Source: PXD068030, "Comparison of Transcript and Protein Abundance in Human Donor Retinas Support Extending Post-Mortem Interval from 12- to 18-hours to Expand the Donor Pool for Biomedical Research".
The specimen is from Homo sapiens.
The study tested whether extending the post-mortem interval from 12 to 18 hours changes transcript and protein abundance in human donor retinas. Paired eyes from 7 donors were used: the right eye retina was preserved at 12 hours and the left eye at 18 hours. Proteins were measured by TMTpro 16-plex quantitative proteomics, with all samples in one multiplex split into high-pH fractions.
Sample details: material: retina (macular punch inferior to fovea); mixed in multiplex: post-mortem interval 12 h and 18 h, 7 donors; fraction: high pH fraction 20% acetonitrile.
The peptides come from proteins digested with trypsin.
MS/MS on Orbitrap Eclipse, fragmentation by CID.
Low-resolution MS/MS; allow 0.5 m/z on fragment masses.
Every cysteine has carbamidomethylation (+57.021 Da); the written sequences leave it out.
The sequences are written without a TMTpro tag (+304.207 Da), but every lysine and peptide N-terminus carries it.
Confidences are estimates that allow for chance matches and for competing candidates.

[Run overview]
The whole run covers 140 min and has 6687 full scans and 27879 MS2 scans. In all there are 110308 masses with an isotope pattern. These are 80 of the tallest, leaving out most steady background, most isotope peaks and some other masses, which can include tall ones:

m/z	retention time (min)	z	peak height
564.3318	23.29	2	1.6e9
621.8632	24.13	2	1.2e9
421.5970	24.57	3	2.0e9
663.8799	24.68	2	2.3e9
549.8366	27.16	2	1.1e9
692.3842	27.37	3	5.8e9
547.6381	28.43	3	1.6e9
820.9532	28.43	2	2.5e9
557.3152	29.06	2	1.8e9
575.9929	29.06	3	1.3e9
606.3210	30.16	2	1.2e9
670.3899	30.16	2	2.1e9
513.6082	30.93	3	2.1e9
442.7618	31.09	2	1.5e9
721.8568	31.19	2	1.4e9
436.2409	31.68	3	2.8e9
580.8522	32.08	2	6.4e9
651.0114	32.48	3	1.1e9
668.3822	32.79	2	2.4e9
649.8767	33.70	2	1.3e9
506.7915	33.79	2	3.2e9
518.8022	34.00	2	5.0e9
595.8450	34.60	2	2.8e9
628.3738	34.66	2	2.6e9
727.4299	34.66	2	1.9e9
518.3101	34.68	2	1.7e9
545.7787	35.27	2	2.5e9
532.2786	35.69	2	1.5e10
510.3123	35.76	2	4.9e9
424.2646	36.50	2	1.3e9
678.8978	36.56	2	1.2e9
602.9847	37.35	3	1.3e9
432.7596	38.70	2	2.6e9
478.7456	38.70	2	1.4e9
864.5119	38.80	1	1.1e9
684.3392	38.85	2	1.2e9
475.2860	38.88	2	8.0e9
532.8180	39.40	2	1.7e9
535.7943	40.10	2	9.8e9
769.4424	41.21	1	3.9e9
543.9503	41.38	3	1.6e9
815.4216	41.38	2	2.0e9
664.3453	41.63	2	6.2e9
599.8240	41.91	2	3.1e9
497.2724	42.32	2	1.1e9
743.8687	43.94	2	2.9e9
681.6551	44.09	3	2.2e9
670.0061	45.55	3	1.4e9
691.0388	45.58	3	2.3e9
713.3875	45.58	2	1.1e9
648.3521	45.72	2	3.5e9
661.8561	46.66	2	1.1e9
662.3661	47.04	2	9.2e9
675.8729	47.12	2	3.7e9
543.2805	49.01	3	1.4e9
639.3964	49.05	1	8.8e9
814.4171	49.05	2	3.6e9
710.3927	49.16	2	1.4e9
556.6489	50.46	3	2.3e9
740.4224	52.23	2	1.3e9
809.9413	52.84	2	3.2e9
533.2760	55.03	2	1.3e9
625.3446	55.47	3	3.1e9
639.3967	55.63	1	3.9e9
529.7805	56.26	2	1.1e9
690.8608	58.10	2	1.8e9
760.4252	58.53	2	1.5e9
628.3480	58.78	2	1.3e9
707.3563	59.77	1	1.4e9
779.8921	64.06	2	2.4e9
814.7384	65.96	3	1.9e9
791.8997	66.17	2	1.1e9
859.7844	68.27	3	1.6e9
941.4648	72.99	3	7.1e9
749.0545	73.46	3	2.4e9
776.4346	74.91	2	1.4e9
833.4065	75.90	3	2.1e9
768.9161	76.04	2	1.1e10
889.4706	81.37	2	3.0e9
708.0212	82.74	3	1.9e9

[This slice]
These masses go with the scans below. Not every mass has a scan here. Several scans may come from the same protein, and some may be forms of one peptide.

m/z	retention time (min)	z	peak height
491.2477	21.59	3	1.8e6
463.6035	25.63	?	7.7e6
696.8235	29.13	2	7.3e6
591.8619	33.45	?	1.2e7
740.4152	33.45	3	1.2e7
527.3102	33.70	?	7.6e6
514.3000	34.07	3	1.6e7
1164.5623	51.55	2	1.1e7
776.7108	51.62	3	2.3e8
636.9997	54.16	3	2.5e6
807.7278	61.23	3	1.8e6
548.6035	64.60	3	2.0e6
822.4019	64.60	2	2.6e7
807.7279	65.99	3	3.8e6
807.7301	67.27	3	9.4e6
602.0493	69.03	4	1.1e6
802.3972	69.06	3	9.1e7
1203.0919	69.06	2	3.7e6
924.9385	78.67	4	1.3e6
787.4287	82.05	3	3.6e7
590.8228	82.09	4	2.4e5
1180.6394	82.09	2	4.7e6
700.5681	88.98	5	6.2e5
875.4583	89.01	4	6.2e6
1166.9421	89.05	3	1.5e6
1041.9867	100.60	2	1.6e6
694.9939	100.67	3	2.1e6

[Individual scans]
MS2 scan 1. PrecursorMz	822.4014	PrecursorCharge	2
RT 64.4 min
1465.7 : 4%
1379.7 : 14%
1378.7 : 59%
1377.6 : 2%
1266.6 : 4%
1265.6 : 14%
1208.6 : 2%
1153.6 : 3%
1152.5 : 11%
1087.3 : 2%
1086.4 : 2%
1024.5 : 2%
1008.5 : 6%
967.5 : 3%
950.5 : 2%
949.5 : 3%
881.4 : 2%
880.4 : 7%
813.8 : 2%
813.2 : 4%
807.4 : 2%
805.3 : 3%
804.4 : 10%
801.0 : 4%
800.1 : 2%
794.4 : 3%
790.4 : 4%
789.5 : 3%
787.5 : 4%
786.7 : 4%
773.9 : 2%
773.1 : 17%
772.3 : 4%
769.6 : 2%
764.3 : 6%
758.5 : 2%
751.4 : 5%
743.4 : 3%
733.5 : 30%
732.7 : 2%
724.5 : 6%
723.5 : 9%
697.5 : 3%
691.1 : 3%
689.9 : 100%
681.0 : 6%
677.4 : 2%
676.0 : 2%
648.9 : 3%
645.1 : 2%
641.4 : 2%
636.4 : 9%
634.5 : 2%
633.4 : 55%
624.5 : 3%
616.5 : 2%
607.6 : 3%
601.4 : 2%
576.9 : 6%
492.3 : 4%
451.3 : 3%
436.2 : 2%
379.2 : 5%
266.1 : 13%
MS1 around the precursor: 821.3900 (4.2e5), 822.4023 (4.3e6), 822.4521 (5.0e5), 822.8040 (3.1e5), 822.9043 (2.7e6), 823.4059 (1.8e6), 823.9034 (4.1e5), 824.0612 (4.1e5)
ID: MTVDESGQLISC
P(correct): 0.99
Protein: WD repeat-containing protein 1 (WDR1, O75083)
Annotation: 266.1 [y_2] | 379.2 [y_3] | 492.3 [y_4] | 677.4 [y_6] | 764.3 [y_7] | 1008.5 [y_9] | 1208.6 [y_11] | 436.2 [b_1] | 636.4 [b_3] | 751.4 [b_4] | 880.4 [b_5] | 967.5 [b_6] | 1024.5 [b_7] | 1152.5 [b_8] | 1265.6 [b_9] | 1378.7 [b_10] | 1465.7 [b_11] | 733.5 [b_4-H2O] | 949.5 [b_6-H2O] | 723.5 [a_4] | 881.4 [b_5+i] | 950.5 [b_6-H2O+i] | 1153.6 [b_8+i] | 1266.6 [b_9+i] | 1379.7 [b_10+i]

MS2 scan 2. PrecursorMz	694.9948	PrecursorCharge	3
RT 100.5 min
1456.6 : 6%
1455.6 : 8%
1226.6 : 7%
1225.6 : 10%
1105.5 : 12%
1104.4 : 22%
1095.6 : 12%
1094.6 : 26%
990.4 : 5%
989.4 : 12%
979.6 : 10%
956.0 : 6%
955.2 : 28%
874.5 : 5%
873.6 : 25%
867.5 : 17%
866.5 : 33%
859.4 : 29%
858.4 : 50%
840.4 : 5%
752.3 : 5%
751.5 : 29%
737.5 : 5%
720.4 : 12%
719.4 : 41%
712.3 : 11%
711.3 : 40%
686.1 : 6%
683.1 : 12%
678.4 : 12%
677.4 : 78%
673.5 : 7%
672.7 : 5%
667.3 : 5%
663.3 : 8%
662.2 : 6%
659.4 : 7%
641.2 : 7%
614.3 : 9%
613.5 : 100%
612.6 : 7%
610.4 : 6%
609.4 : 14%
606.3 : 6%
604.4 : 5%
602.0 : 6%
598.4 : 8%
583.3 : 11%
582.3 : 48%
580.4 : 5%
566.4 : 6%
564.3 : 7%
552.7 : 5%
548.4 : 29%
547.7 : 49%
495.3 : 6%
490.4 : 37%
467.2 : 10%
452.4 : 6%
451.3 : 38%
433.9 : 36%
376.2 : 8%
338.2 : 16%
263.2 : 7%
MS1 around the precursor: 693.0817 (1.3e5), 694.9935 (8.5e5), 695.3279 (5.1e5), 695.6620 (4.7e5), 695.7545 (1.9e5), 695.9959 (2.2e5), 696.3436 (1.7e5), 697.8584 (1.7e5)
ID: GEDIFLDMFEDEYR
P(correct): 0.99
Protein: Protein CLEC16A (CLEC16A, Q2KHT3)
Annotation: 338.2 [y_2] | 467.2 [y_3] | 582.3 [y_4] | 711.3 [y_5] | 858.4 [y_6] | 989.4 [y_7] | 495.3 [y_7(2+)] | 1104.4 [y_8] | 552.7 [y_8(2+)] | 609.4 [y_9(2+)] | 683.1 [y_10(2+)] | 606.3 [b_3] | 719.4 [b_4] | 866.5 [b_5] | 433.9 [b_5(2+)] | 979.6 [b_6] | 490.4 [b_6(2+)] | 1094.6 [b_7] | 547.7 [b_7(2+)] | 1225.6 [b_8] | 613.5 [b_8(2+)] | 751.5 [b_10(2+)] | 873.6 [b_12(2+)] | 955.2 [b_13(2+)] | 564.3 [y_4-H2O] | 840.4 [y_6-H2O] | 604.4 [b_8-H2O(2+)] | 583.3 [y_4+i] | 712.3 [y_5+i] | 720.4 [b_4+i] | 859.4 [y_6+i] | 867.5 [b_5+i] | 990.4 [y_7+i] | 1095.6 [b_7+i] | 1105.5 [y_8+i] | 1226.6 [b_8+i]

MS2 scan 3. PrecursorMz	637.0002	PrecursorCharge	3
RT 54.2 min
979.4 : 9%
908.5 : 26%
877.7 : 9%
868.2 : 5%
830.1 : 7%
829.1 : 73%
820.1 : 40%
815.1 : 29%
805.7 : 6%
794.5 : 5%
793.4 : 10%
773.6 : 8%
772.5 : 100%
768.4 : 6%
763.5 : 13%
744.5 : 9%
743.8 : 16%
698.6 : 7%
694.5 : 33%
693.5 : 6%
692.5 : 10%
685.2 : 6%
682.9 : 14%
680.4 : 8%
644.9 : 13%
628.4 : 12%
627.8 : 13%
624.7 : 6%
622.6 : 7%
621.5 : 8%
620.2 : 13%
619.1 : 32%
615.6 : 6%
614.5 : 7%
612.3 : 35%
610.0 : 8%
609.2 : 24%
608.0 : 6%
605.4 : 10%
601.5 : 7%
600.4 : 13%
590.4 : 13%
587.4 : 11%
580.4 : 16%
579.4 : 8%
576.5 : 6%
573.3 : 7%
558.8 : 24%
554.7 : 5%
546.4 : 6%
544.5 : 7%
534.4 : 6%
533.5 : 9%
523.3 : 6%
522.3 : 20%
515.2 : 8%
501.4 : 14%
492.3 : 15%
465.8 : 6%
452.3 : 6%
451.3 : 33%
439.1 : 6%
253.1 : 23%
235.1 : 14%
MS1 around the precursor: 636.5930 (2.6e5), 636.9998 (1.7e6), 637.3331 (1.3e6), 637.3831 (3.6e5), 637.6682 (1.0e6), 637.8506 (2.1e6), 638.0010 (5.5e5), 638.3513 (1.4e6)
ID: VEMEDAHTAVVGIPH
P(correct): 0.99
Protein: Protein phosphatase 1B (PPM1B, O75688)
Annotation: 253.1 [y_2] | 522.3 [y_5] | 621.5 [y_6] | 692.5 [y_7] | 465.8 [y_9(2+)] | 501.4 [y_10(2+)] | 533.5 [b_2] | 908.5 [b_5] | 979.4 [b_6] | 644.9 [b_9(2+)] | 694.5 [b_10(2+)] | 743.8 [b_11(2+)] | 772.5 [b_12(2+)] | 829.1 [b_13(2+)] | 877.7 [b_14(2+)] | 235.1 [y_2-H2O] | 614.5 [y_12-H2O(2+)] | 515.2 [b_2-H2O] | 600.4 [b_8-H2O(2+)] | 763.5 [b_12-H2O(2+)] | 820.1 [b_13-H2O(2+)] | 558.8 [y_11(2+) or b_7(2+)] | 793.4 [b_4 or y_8] | 523.3 [y_5+i] | 693.5 [y_7+i]

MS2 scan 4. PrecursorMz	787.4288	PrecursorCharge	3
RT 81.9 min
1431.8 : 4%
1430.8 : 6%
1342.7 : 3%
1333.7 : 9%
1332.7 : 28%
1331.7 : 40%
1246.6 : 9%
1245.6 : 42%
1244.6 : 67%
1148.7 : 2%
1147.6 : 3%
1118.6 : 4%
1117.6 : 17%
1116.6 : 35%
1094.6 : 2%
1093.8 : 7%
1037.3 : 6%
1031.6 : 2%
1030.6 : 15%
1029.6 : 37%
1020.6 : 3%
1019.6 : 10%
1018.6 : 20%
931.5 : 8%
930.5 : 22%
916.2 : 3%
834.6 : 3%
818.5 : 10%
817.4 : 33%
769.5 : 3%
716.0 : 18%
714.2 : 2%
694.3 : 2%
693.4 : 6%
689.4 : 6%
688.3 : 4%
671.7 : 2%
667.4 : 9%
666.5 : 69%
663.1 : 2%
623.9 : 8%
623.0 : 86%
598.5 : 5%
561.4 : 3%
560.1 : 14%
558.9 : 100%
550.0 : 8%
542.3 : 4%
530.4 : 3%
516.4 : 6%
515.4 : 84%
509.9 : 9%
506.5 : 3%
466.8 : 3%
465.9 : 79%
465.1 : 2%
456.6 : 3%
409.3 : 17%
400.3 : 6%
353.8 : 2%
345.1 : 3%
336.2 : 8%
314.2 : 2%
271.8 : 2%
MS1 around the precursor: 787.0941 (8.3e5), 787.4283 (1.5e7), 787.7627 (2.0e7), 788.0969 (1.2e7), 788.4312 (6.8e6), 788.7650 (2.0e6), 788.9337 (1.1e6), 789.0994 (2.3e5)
ID: GPTEQLVSPEPEVYEILR
P(correct): 0.99
Protein: Protein phosphatase 1B (PPM1B, O75688)
Annotation: 530.4 [y_4] | 693.4 [y_5] | 1018.6 [y_8] | 509.9 [y_8(2+)] | 1147.6 [y_9] | 1244.6 [y_10] | 623.0 [y_10(2+)] | 1331.7 [y_11] | 666.5 [y_11(2+)] | 1430.8 [y_12] | 716.0 [y_12(2+)] | 689.4 [b_4] | 817.4 [b_5] | 409.3 [b_5(2+)] | 930.5 [b_6] | 465.9 [b_6(2+)] | 1029.6 [b_7] | 515.4 [b_7(2+)] | 1116.6 [b_8] | 558.9 [b_8(2+)] | 1342.7 [b_10] | 834.6 [b_13(2+)] | 916.2 [b_14(2+)] | 542.3 [b_3-H2O] | 598.5 [b_9-H2O(2+)] | 694.3 [y_5+i] | 818.5 [b_5+i] | 931.5 [b_6+i] | 1019.6 [y_8+i] | 1030.6 [b_7+i] | 1117.6 [b_8+i] | 1148.7 [y_9+i] | 1245.6 [y_10+i] | 1332.7 [y_11+i] | 1431.8 [y_12+i]

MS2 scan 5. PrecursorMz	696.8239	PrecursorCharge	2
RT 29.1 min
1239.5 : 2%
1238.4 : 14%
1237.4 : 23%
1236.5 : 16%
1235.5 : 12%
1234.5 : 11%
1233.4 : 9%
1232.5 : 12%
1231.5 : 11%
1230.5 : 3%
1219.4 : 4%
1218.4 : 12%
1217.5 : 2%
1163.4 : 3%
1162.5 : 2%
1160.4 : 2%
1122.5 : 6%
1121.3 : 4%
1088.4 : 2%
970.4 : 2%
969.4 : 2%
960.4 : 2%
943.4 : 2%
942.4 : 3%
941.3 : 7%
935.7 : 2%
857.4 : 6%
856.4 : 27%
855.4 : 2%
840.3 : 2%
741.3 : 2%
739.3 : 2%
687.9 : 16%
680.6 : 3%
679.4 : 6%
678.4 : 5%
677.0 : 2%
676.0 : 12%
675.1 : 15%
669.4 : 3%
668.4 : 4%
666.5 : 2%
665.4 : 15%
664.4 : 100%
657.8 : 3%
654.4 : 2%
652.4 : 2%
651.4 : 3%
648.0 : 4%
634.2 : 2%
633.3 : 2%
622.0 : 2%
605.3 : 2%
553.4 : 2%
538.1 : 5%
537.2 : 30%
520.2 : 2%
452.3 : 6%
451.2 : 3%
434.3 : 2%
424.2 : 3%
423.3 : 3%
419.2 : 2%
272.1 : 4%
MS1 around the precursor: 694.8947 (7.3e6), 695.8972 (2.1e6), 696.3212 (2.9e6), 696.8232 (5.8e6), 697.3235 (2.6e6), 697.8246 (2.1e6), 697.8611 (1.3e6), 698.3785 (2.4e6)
ID: FTTSDSCDR
P(correct): 0.99
Protein: TLE family member 5 (TLE5, Q08117)
Annotation: 537.2 [y_4] | 941.3 [y_8] | 452.3 [b_1] | 553.4 [b_2] | 654.4 [b_3] | 741.3 [b_4] | 856.4 [b_5] | 1218.4 [b_8] | 272.1 [y_2-H2O] | 687.9 [p-H2O(2+)] | 538.1 [y_4+i] | 857.4 [b_5+i] | 942.4 [y_8+i] | 1219.4 [b_8+i]

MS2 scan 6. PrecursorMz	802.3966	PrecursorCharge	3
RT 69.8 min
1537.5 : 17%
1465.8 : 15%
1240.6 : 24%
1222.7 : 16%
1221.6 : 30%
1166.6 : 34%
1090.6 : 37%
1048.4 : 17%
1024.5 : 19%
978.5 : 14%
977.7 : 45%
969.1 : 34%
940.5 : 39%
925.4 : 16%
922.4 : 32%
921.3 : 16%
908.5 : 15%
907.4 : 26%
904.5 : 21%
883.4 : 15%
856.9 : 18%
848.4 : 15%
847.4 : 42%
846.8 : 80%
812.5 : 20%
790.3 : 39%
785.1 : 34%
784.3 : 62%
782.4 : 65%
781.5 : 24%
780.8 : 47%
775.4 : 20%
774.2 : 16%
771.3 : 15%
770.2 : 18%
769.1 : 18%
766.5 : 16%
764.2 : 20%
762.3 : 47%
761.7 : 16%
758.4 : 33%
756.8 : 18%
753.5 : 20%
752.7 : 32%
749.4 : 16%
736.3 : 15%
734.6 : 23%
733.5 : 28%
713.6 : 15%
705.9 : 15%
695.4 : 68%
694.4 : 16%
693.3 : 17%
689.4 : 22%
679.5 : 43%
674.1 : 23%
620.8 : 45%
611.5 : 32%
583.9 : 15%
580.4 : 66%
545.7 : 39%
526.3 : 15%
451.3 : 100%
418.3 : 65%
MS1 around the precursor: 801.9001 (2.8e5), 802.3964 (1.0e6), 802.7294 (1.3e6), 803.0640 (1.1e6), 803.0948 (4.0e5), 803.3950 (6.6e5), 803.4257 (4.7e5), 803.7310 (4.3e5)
ID: IPDSEMLMDEGTSDEK
P(correct): 0.99
Protein: Soluble lamin-associated protein of 75 kDa (FAM169A, Q9Y6X4)
Annotation: 451.3 [y_1] | 580.4 [y_2] | 695.4 [y_3] | 782.4 [y_4] | 883.4 [y_5] | 940.5 [y_6] | 780.8 [y_11(2+)] | 418.3 [b_1] | 1090.6 [b_7] | 1221.6 [b_8] | 611.5 [b_8(2+)] | 1465.8 [b_10] | 733.5 [b_10(2+)] | 762.3 [b_11(2+)] | 812.5 [b_12(2+)] | 977.7 [b_15(2+)] | 583.9 [y_8-H2O(2+)] | 705.9 [y_10-H2O(2+)] | 904.5 [b_14-H2O(2+)] | 969.1 [b_15-H2O(2+)] | 1222.7 [b_8+i]

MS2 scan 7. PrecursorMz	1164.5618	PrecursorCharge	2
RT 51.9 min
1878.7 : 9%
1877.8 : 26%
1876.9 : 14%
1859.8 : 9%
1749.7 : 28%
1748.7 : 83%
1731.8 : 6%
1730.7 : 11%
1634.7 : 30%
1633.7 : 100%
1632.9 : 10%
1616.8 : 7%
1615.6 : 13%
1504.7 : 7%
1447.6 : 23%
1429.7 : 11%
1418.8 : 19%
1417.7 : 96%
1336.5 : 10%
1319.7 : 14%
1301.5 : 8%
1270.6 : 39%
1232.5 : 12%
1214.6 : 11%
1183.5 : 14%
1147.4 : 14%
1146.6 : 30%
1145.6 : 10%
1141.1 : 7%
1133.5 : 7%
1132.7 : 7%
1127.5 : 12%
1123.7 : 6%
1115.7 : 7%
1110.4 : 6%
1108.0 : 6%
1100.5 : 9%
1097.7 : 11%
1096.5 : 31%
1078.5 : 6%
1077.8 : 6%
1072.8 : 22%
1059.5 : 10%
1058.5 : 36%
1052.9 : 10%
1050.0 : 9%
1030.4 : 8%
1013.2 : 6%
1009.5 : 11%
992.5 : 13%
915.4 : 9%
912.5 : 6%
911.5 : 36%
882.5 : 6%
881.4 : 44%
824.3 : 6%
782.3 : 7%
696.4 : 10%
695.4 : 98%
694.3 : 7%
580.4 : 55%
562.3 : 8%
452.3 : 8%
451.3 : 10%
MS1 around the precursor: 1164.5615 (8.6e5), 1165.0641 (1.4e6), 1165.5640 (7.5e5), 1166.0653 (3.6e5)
ID: FQDSEFSSSQGEDEK
P(correct): 0.99
Protein: Soluble lamin-associated protein of 75 kDa (FAM169A, Q9Y6X4)
Annotation: 451.3 [y_1] | 580.4 [y_2] | 824.3 [y_4] | 881.4 [y_5] | 1009.5 [y_6] | 1096.5 [y_7] | 1183.5 [y_8] | 1270.6 [y_9] | 1417.7 [y_10] | 1633.7 [y_12] | 1748.7 [y_13] | 1876.9 [y_14] | 452.3 [b_1] | 782.3 [b_4] | 911.5 [b_5] | 1058.5 [b_6] | 1145.6 [b_7] | 1232.5 [b_8] | 1319.7 [b_9] | 1447.6 [b_10] | 1504.7 [b_11] | 1877.8 [b_14] | 992.5 [y_6-NH3] | 1127.5 [b_7-H2O] | 1214.6 [b_8-H2O] | 1301.5 [b_9-H2O] | 1429.7 [b_10-H2O] | 1030.4 [a_6] | 562.3 [b_2-H2O or y_2-H2O] | 695.4 [y_3 or b_3] | 1615.6 [b_12-H2O or y_12-H2O] | 1730.7 [b_13-H2O or y_13-H2O] | 1859.8 [b_14-H2O or y_14-NH3] | 882.5 [y_5+i] | 912.5 [b_5+i] | 1059.5 [b_6+i] | 1097.7 [y_7+i] | 1418.8 [y_10+i] | 1634.7 [y_12+i] | 1749.7 [y_13+i] | 1878.7 [b_14+i]

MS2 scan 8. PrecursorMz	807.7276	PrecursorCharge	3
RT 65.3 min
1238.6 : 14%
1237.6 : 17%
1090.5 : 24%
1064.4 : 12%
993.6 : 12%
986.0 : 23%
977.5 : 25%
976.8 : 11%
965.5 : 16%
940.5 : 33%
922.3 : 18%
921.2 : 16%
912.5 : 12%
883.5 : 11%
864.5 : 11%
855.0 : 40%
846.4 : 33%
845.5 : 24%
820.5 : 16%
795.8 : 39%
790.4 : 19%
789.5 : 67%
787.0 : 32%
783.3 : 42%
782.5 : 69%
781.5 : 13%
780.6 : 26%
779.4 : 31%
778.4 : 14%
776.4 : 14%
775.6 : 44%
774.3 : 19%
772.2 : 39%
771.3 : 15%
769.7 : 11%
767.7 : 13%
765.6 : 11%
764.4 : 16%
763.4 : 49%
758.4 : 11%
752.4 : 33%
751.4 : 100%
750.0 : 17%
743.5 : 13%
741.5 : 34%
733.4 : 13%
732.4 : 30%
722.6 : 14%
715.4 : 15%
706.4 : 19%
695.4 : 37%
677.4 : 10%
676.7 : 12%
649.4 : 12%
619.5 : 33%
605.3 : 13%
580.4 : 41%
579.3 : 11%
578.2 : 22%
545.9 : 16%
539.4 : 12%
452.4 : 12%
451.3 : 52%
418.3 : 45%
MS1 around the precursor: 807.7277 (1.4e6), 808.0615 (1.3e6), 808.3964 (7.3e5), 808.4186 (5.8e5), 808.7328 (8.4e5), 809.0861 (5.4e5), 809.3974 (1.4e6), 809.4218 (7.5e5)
Against scan 6, the neutral mass is about 15.99 Da heavier. The peaks in common include that scan's b_1, y_1, y_2, y_3, y_4, y_5 and y_6. Shifted by that mass, divided by the ion's charge: that scan's b_8 to 1237.6, b_8(2+) to 619.5, b_10(2+) to 741.5, b_12(2+) to 820.5, b_15(2+) to 986.0.
ID: IPDSEMLM(+15.99)DEGTSDEK
P(correct): 0.95
Protein: Soluble lamin-associated protein of 75 kDa (FAM169A, Q9Y6X4)
Annotation: 451.3 [y_1] | 580.4 [y_2] | 695.4 [y_3] | 782.5 [y_4] | 883.5 [y_5] | 940.5 [y_6] | 418.3 [b_1] | 846.4 [b_5] | 977.5 [b_6] | 1237.6 [b_8] | 619.5 [b_8(2+)] | 741.5 [b_10(2+)] | 820.5 [b_12(2+)] | 986.0 [b_15(2+)] | 993.6 [y_15-H2O(2+)] | 732.4 [b_10-H2O(2+)] | 855.0 [b_13-H2O(2+)] | 912.5 [b_14-H2O(2+)] | 452.4 [y_1+i] | 1238.6 [b_8+i]

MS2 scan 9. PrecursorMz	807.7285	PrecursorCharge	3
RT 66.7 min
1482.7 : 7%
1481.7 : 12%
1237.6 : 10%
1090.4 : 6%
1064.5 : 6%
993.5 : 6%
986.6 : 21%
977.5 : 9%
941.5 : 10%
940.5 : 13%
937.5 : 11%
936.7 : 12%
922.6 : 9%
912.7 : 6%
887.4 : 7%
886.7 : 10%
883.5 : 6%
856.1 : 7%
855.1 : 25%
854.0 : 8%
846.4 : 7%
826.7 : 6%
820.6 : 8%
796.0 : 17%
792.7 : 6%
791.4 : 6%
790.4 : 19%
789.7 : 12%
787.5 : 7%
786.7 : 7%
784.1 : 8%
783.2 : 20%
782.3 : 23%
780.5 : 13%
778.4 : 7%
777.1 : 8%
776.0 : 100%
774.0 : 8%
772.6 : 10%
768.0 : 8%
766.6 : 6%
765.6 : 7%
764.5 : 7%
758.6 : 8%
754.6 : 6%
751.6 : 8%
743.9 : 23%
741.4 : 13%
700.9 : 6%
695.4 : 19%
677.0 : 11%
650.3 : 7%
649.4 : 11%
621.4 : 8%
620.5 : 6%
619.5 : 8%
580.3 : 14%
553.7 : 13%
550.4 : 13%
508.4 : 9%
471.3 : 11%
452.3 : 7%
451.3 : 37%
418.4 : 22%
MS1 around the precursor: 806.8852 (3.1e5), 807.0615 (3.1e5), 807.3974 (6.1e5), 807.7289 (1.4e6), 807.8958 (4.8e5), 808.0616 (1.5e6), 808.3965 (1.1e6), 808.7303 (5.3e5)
The same precursor as scan 8. A modification may sit on another residue here, which would move the fragments between the two sites. Shared peaks include scan 8's b_10(2+), b_12(2+), y_1, y_2, y_3, y_4, y_5 and y_6.
ID: IPDSEM(+15.99)LMDEGTSDEK
P(correct): 0.65
Other candidates: IPDSEMLM(+15.99)DEGTSDEK, 0.35
Protein: Soluble lamin-associated protein of 75 kDa (FAM169A, Q9Y6X4)
Annotation (first sequence): 451.3 [y_1] | 580.3 [y_2] | 695.4 [y_3] | 782.3 [y_4] | 883.5 [y_5] | 940.5 [y_6] | 418.4 [b_1] | 846.4 [b_5] | 993.5 [b_6] | 1237.6 [b_8] | 619.5 [b_8(2+)] | 677.0 [b_9(2+)] | 1481.7 [b_10] | 741.4 [b_10(2+)] | 820.6 [b_12(2+)] | 649.4 [y_9-H2O(2+)] | 452.3 [y_1+i] | 941.5 [y_6+i] | 1482.7 [b_10+i]

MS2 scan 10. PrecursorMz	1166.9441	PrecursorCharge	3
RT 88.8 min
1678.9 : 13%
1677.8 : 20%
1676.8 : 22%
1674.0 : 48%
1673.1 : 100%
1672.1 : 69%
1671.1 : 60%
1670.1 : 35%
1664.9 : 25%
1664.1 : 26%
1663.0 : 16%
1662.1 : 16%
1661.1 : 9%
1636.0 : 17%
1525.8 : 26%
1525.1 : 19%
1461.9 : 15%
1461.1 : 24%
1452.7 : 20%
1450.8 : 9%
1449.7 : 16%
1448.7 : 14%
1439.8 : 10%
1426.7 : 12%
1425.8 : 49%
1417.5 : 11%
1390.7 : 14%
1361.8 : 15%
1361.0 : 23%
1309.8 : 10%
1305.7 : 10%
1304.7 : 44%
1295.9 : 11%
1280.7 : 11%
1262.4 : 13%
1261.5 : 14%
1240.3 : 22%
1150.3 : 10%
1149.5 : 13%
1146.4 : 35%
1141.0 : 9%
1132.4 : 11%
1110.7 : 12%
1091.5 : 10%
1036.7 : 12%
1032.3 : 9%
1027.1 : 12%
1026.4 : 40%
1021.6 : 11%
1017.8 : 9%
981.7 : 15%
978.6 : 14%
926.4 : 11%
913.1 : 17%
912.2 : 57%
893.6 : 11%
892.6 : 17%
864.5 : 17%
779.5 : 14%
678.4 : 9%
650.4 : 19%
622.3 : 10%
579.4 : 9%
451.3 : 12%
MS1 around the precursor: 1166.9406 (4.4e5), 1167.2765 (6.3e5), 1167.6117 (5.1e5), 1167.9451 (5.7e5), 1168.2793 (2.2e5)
ID: TSEVQELQNDLDRETSSLQELEAQK
P(correct): 0.99
Protein: Epidermal growth factor receptor substrate 15-like 1 (EPS15L1, Q9UBC2)
Annotation: 451.3 [y_1] | 579.4 [y_2] | 650.4 [y_3] | 779.5 [y_4] | 892.6 [y_5] | 1021.6 [y_6] | 1149.5 [y_7] | 912.2 [y_13(2+)] | 1026.4 [y_15(2+)] | 1141.0 [y_17(2+)] | 1261.5 [y_19(2+)] | 622.3 [b_3] | 978.6 [b_6] | 1091.5 [b_7] | 1448.7 [b_10] | 1676.8 [b_12] | 981.7 [b_14(2+)] | 1361.0 [b_21(2+)] | 1461.1 [b_23(2+)] | 1525.1 [b_24(2+)] | 893.6 [y_5+i] | 1150.3 [y_7+i] | 1677.8 [b_12+i]

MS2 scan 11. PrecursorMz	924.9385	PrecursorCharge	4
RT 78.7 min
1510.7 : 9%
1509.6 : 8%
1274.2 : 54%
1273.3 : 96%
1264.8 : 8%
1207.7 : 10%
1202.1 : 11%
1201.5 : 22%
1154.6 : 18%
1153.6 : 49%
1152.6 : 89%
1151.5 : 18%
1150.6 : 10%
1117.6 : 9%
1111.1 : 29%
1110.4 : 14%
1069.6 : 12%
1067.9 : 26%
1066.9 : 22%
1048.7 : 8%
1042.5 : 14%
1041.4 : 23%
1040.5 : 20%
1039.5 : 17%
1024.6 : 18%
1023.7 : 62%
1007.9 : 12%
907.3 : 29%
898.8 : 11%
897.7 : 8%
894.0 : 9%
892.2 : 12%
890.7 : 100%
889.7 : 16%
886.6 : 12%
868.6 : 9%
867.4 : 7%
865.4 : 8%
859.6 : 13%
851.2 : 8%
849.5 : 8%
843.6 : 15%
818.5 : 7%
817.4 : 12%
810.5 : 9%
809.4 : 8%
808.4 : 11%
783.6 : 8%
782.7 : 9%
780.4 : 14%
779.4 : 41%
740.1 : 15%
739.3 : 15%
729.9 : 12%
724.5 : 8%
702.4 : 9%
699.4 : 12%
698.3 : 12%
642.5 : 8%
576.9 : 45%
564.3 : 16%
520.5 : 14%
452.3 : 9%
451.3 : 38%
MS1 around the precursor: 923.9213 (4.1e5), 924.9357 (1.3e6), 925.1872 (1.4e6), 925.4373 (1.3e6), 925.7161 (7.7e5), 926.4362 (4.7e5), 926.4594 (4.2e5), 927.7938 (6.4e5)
ID: NCEAPYIPEVSSPTDTSNFDVDDDCLK
P(correct): 0.90
Protein: Serine/threonine-protein kinase MRCK alpha (CDC42BPA, Q5VT25)
Annotation: 451.3 [y_1] | 564.3 [y_2] | 724.5 [y_3] | 1069.6 [y_6] | 642.5 [y_8(2+)] | 1023.7 [y_15(2+)] | 1066.9 [y_16(2+)] | 1110.4 [y_17(2+)] | 1273.3 [y_20(2+)] | 779.4 [b_4] | 1039.5 [b_6] | 1152.6 [b_7] | 576.9 [b_7(2+)] | 1207.7 [b_19(2+)] | 1150.6 [y_7-H2O] | 452.3 [y_1+i] | 780.4 [b_4+i] | 1153.6 [b_7+i]

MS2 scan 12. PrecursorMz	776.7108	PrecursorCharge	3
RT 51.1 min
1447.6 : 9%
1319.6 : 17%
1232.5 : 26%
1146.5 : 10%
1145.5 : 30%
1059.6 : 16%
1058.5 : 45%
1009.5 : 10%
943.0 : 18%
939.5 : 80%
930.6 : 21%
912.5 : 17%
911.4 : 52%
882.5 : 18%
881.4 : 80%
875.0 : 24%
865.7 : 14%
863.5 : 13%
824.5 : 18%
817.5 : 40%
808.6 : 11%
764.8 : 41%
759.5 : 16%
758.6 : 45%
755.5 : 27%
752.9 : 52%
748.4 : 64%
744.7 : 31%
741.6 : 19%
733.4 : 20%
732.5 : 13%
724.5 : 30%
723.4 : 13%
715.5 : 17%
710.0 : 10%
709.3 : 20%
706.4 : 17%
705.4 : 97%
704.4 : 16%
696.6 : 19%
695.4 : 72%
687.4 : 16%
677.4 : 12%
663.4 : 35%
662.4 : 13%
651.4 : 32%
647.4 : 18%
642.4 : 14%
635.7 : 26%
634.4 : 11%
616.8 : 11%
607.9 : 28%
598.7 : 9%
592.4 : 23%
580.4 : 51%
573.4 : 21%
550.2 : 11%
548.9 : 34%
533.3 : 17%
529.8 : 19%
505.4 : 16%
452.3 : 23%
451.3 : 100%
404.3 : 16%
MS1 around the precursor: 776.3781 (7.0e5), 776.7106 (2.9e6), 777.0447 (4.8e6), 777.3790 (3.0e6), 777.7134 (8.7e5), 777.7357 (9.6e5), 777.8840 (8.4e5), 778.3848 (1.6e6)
Same neutral mass as scan 7, at another charge. The peaks in common include that scan's b_7, b_8, b_9, b_10, y_1, y_4, y_5 and y_6.
ID: FQDSEFSSSQGEDEK
P(correct): 0.99
Protein: Soluble lamin-associated protein of 75 kDa (FAM169A, Q9Y6X4)
Annotation: 451.3 [y_1] | 824.5 [y_4] | 881.4 [y_5] | 1009.5 [y_6] | 505.4 [y_6(2+)] | 548.9 [y_7(2+)] | 592.4 [y_8(2+)] | 635.7 [y_9(2+)] | 709.3 [y_10(2+)] | 911.4 [b_5] | 1058.5 [b_6] | 1145.5 [b_7] | 573.4 [b_7(2+)] | 1232.5 [b_8] | 616.8 [b_8(2+)] | 1319.6 [b_9] | 1447.6 [b_10] | 724.5 [b_10(2+)] | 752.9 [b_11(2+)] | 863.5 [y_5-H2O] | 607.9 [b_8-H2O(2+)] | 651.4 [b_9-H2O(2+)] | 715.5 [b_10-H2O(2+)] | 580.4 [y_2 or b_2] | 677.4 [y_3-H2O or b_3-H2O] | 695.4 [y_3 or b_3] | 808.6 [b_12-H2O(2+) or y_12-H2O(2+)] | 817.5 [y_12(2+) or b_12(2+)] | 875.0 [y_13(2+) or b_13(2+)] | 930.6 [b_14-H2O(2+) or y_14-NH3(2+)] | 882.5 [y_5+i] | 912.5 [b_5+i] | 1059.6 [b_6+i] | 1146.5 [b_7+i]

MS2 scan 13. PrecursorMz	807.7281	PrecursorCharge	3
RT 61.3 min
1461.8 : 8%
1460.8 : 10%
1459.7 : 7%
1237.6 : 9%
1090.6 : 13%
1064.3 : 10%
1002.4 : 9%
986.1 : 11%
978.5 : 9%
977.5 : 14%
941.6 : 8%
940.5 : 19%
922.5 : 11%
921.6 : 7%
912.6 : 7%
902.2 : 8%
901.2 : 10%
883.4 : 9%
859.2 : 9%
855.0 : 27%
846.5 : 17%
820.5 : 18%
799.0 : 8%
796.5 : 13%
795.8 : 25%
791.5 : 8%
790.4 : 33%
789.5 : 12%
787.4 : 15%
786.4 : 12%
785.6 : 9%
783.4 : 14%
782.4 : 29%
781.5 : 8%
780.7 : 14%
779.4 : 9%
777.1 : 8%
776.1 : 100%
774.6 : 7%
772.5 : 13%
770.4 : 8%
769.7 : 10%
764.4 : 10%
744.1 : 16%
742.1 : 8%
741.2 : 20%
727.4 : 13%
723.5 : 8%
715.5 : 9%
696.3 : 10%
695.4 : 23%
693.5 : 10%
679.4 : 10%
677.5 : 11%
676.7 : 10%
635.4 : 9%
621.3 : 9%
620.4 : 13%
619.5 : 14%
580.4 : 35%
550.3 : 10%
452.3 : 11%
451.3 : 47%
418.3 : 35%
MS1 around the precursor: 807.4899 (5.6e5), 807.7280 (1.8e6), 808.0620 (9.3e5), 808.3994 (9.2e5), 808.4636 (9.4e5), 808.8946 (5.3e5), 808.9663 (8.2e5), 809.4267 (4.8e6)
The same precursor as scan 8, but 4 min earlier. The peaks in common include that scan's b_12(2+), b_15(2+), y_1, y_2, y_3, y_4, y_5 and y_6.
ID: IPDSEMLM(+15.99)DEGTSDEK
P(correct): 0.98
Protein: Soluble lamin-associated protein of 75 kDa (FAM169A, Q9Y6X4)
Annotation: 451.3 [y_1] | 580.4 [y_2] | 695.4 [y_3] | 782.4 [y_4] | 883.4 [y_5] | 940.5 [y_6] | 1002.4 [y_15(2+)] | 418.3 [b_1] | 846.5 [b_5] | 977.5 [b_6] | 1090.6 [b_7] | 1237.6 [b_8] | 619.5 [b_8(2+)] | 820.5 [b_12(2+)] | 921.6 [b_14(2+)] | 986.1 [b_15(2+)] | 764.4 [y_4-H2O] | 922.5 [y_6-H2O] | 855.0 [b_13-H2O(2+)] | 912.6 [b_14-H2O(2+)] | 452.3 [y_1+i] | 696.3 [y_3+i] | 783.4 [y_4+i] | 941.6 [y_6+i] | 978.5 [b_6+i]

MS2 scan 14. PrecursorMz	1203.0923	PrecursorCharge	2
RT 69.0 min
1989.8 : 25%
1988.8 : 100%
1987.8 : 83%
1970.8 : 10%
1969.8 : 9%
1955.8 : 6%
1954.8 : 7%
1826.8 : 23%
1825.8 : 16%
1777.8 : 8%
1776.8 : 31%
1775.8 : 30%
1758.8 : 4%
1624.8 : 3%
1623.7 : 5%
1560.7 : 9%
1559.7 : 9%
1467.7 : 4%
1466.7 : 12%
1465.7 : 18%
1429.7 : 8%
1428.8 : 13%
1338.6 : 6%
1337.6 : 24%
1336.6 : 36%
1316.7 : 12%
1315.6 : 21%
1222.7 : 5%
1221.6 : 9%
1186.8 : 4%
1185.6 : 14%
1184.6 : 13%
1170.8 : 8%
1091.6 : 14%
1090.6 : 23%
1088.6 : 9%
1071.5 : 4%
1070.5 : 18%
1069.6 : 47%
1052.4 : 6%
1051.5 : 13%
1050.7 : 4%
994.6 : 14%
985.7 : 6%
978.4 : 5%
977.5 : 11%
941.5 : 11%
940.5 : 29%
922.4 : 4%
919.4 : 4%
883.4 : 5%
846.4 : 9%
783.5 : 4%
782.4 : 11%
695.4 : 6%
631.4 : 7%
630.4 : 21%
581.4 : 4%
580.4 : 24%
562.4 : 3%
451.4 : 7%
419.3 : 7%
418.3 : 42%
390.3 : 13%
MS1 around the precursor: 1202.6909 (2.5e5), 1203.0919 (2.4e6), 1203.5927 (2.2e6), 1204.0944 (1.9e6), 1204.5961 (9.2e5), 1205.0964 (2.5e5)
The same neutral mass as scan 6, at another charge. Shared peaks include that scan's b_8, b_10, y_1, y_2, y_3, y_4, y_5 and y_6.
ID: IPDSEMLMDEGTSDEK
P(correct): 0.99
Protein: Soluble lamin-associated protein of 75 kDa (FAM169A, Q9Y6X4)
Annotation: 451.4 [y_1] | 580.4 [y_2] | 695.4 [y_3] | 782.4 [y_4] | 883.4 [y_5] | 940.5 [y_6] | 1069.6 [y_7] | 1184.6 [y_8] | 1315.6 [y_9] | 1428.8 [y_10] | 1559.7 [y_11] | 1775.8 [y_13] | 1987.8 [y_15] | 994.6 [y_15(2+)] | 418.3 [b_1] | 630.4 [b_3] | 846.4 [b_5] | 977.5 [b_6] | 1090.6 [b_7] | 1221.6 [b_8] | 1336.6 [b_9] | 1465.7 [b_10] | 1623.7 [b_12] | 1825.8 [b_14] | 1954.8 [b_15] | 562.4 [y_2-H2O] | 922.4 [y_6-H2O] | 1051.5 [y_7-H2O] | 1758.8 [y_13-NH3] | 1969.8 [y_15-H2O] | 390.3 [a_1] | 419.3 [b_1+i] | 581.4 [y_2+i] | 631.4 [b_3+i] | 783.5 [y_4+i] | 941.5 [y_6+i] | 978.4 [b_6+i] | 1070.5 [y_7+i] | 1091.6 [b_7+i] | 1222.7 [b_8+i] | 1316.7 [y_9+i] | 1337.6 [b_9+i] | 1429.7 [y_10+i] | 1466.7 [b_10+i] | 1560.7 [y_11+i] | 1624.8 [b_12+i] | 1776.8 [y_13+i] | 1955.8 [b_15+i] | 1988.8 [y_15+i]

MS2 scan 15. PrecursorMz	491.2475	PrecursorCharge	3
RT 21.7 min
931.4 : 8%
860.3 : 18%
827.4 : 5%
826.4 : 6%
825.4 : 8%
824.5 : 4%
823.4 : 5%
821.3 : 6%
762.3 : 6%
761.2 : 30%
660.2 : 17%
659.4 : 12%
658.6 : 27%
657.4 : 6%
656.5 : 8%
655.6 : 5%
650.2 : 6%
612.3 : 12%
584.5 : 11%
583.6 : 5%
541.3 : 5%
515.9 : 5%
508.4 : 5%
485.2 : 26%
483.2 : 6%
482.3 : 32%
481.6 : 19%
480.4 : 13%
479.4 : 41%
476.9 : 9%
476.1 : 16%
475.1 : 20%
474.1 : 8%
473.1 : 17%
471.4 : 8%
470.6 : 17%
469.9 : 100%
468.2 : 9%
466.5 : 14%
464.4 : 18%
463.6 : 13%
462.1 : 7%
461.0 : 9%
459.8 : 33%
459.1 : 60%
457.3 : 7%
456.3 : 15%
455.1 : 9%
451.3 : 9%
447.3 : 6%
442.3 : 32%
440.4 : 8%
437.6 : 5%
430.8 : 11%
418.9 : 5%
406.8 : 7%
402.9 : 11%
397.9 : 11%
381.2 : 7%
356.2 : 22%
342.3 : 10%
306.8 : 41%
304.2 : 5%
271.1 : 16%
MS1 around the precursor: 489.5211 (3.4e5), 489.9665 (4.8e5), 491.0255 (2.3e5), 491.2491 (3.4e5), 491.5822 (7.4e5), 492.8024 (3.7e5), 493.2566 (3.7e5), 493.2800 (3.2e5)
ID: HVAVTNM(+15.99)NEH
P(correct): 0.98
Protein: Kinesin-1 heavy chain (KIF5B, P33176) (or a close relative)
Annotation: 660.2 [y_5] | 761.2 [y_6] | 860.3 [y_7] | 430.8 [y_7(2+)] | 931.4 [y_8] | 466.5 [y_8(2+)] | 515.9 [y_9(2+)] | 442.3 [b_1] | 541.3 [b_2] | 271.1 [b_2(2+)] | 612.3 [b_3] | 306.8 [b_3(2+)] | 356.2 [b_4(2+)] | 406.8 [b_5(2+)] | 397.9 [b_5-H2O(2+)] | 584.5 [a_3] | 762.3 [y_6+i]

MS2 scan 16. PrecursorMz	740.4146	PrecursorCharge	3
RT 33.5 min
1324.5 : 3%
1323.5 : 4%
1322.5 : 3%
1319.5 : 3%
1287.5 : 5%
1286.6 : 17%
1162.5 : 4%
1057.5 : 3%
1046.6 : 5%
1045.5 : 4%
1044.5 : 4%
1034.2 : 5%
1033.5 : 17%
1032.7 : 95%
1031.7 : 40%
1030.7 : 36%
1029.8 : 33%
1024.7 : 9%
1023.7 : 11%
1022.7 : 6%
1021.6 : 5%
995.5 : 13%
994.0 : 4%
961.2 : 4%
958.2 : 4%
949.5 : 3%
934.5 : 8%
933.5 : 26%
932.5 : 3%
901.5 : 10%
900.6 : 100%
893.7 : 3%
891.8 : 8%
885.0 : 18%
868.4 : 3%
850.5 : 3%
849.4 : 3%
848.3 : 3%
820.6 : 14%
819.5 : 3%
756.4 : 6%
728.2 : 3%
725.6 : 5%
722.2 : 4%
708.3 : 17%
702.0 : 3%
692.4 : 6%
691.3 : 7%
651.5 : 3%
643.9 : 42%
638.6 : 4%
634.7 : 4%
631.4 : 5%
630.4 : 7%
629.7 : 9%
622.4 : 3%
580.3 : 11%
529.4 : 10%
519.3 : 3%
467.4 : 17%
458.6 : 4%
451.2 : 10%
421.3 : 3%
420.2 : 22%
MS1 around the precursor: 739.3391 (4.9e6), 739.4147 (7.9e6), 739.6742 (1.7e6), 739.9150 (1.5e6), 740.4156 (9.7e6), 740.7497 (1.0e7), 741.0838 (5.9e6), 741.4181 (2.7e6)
ID: DARPALETQPQQEK
P(correct): 0.99
Protein: Soluble lamin-associated protein of 75 kDa (FAM169A, Q9Y6X4)
Annotation: 451.2 [y_1] | 580.3 [y_2] | 708.3 [y_3] | 933.5 [y_5] | 467.4 [y_5(2+)] | 1162.5 [y_7] | 900.6 [y_13(2+)] | 420.2 [b_1] | 1057.5 [b_7] | 529.4 [b_7(2+)] | 1286.6 [b_9] | 643.9 [b_9(2+)] | 756.4 [b_11(2+)] | 820.6 [b_12(2+)] | 885.0 [b_13(2+)] | 691.3 [y_3-NH3] | 1044.5 [y_6-NH3] | 630.4 [b_3-NH3] | 421.3 [b_1+i] | 934.5 [y_5+i] | 1287.5 [b_9+i]

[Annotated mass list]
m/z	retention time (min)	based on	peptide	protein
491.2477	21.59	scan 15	HVAVTNM(+15.99)NEH	KIF5B (or a close relative)
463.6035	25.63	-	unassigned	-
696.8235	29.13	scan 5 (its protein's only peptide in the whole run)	FTTSDSCDR	TLE5 (rests on one peptide)
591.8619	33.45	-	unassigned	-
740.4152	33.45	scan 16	DARPALETQPQQEK	FAM169A
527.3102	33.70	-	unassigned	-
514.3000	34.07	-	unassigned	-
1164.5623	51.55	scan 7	FQDSEFSSSQGEDEK	FAM169A
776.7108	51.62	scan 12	FQDSEFSSSQGEDEK	FAM169A
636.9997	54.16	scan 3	VEMEDAHTAVVGIPH	PPM1B
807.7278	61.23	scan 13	IPDSEMLM(+15.99)DEGTSDEK	FAM169A
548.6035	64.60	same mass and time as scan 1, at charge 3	MTVDESGQLISC	WDR1
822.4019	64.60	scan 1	MTVDESGQLISC	WDR1
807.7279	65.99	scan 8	IPDSEMLM(+15.99)DEGTSDEK	FAM169A
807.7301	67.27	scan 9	IPDSEM(+15.99)LMDEGTSDEK (site uncertain)	FAM169A
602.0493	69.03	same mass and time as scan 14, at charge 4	IPDSEMLMDEGTSDEK	FAM169A
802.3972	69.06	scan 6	IPDSEMLMDEGTSDEK	FAM169A
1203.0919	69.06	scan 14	IPDSEMLMDEGTSDEK	FAM169A
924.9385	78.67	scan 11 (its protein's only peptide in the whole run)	NCEAPYIPEVSSPTDTSNFDVDDDCLK	CDC42BPA (rests on one peptide)
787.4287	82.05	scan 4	GPTEQLVSPEPEVYEILR	PPM1B
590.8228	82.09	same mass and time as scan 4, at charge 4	GPTEQLVSPEPEVYEILR	PPM1B
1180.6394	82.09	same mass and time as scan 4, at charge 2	GPTEQLVSPEPEVYEILR	PPM1B
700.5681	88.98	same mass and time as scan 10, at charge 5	TSEVQELQNDLDRETSSLQELEAQK	EPS15L1
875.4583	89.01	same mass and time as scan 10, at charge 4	TSEVQELQNDLDRETSSLQELEAQK	EPS15L1
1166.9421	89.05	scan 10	TSEVQELQNDLDRETSSLQELEAQK	EPS15L1
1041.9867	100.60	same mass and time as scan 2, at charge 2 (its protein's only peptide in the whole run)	GEDIFLDMFEDEYR	CLEC16A (rests on one peptide)
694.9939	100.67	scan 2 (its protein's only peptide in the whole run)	GEDIFLDMFEDEYR	CLEC16A (rests on one peptide)

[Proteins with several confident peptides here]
- Scans 3 and 4: 2 peptides of Protein phosphatase 1B (PPM1B, O75688). These scans cover residues 34-48 and 214-231 of its 479 residues.
- Scans 6, 7, 8, 9, 12, 13, 14 and 16: 3 peptides of Soluble lamin-associated protein of 75 kDa (FAM169A, Q9Y6X4). These scans cover residues 342-356, 402-415 and 492-507 of its 670 residues.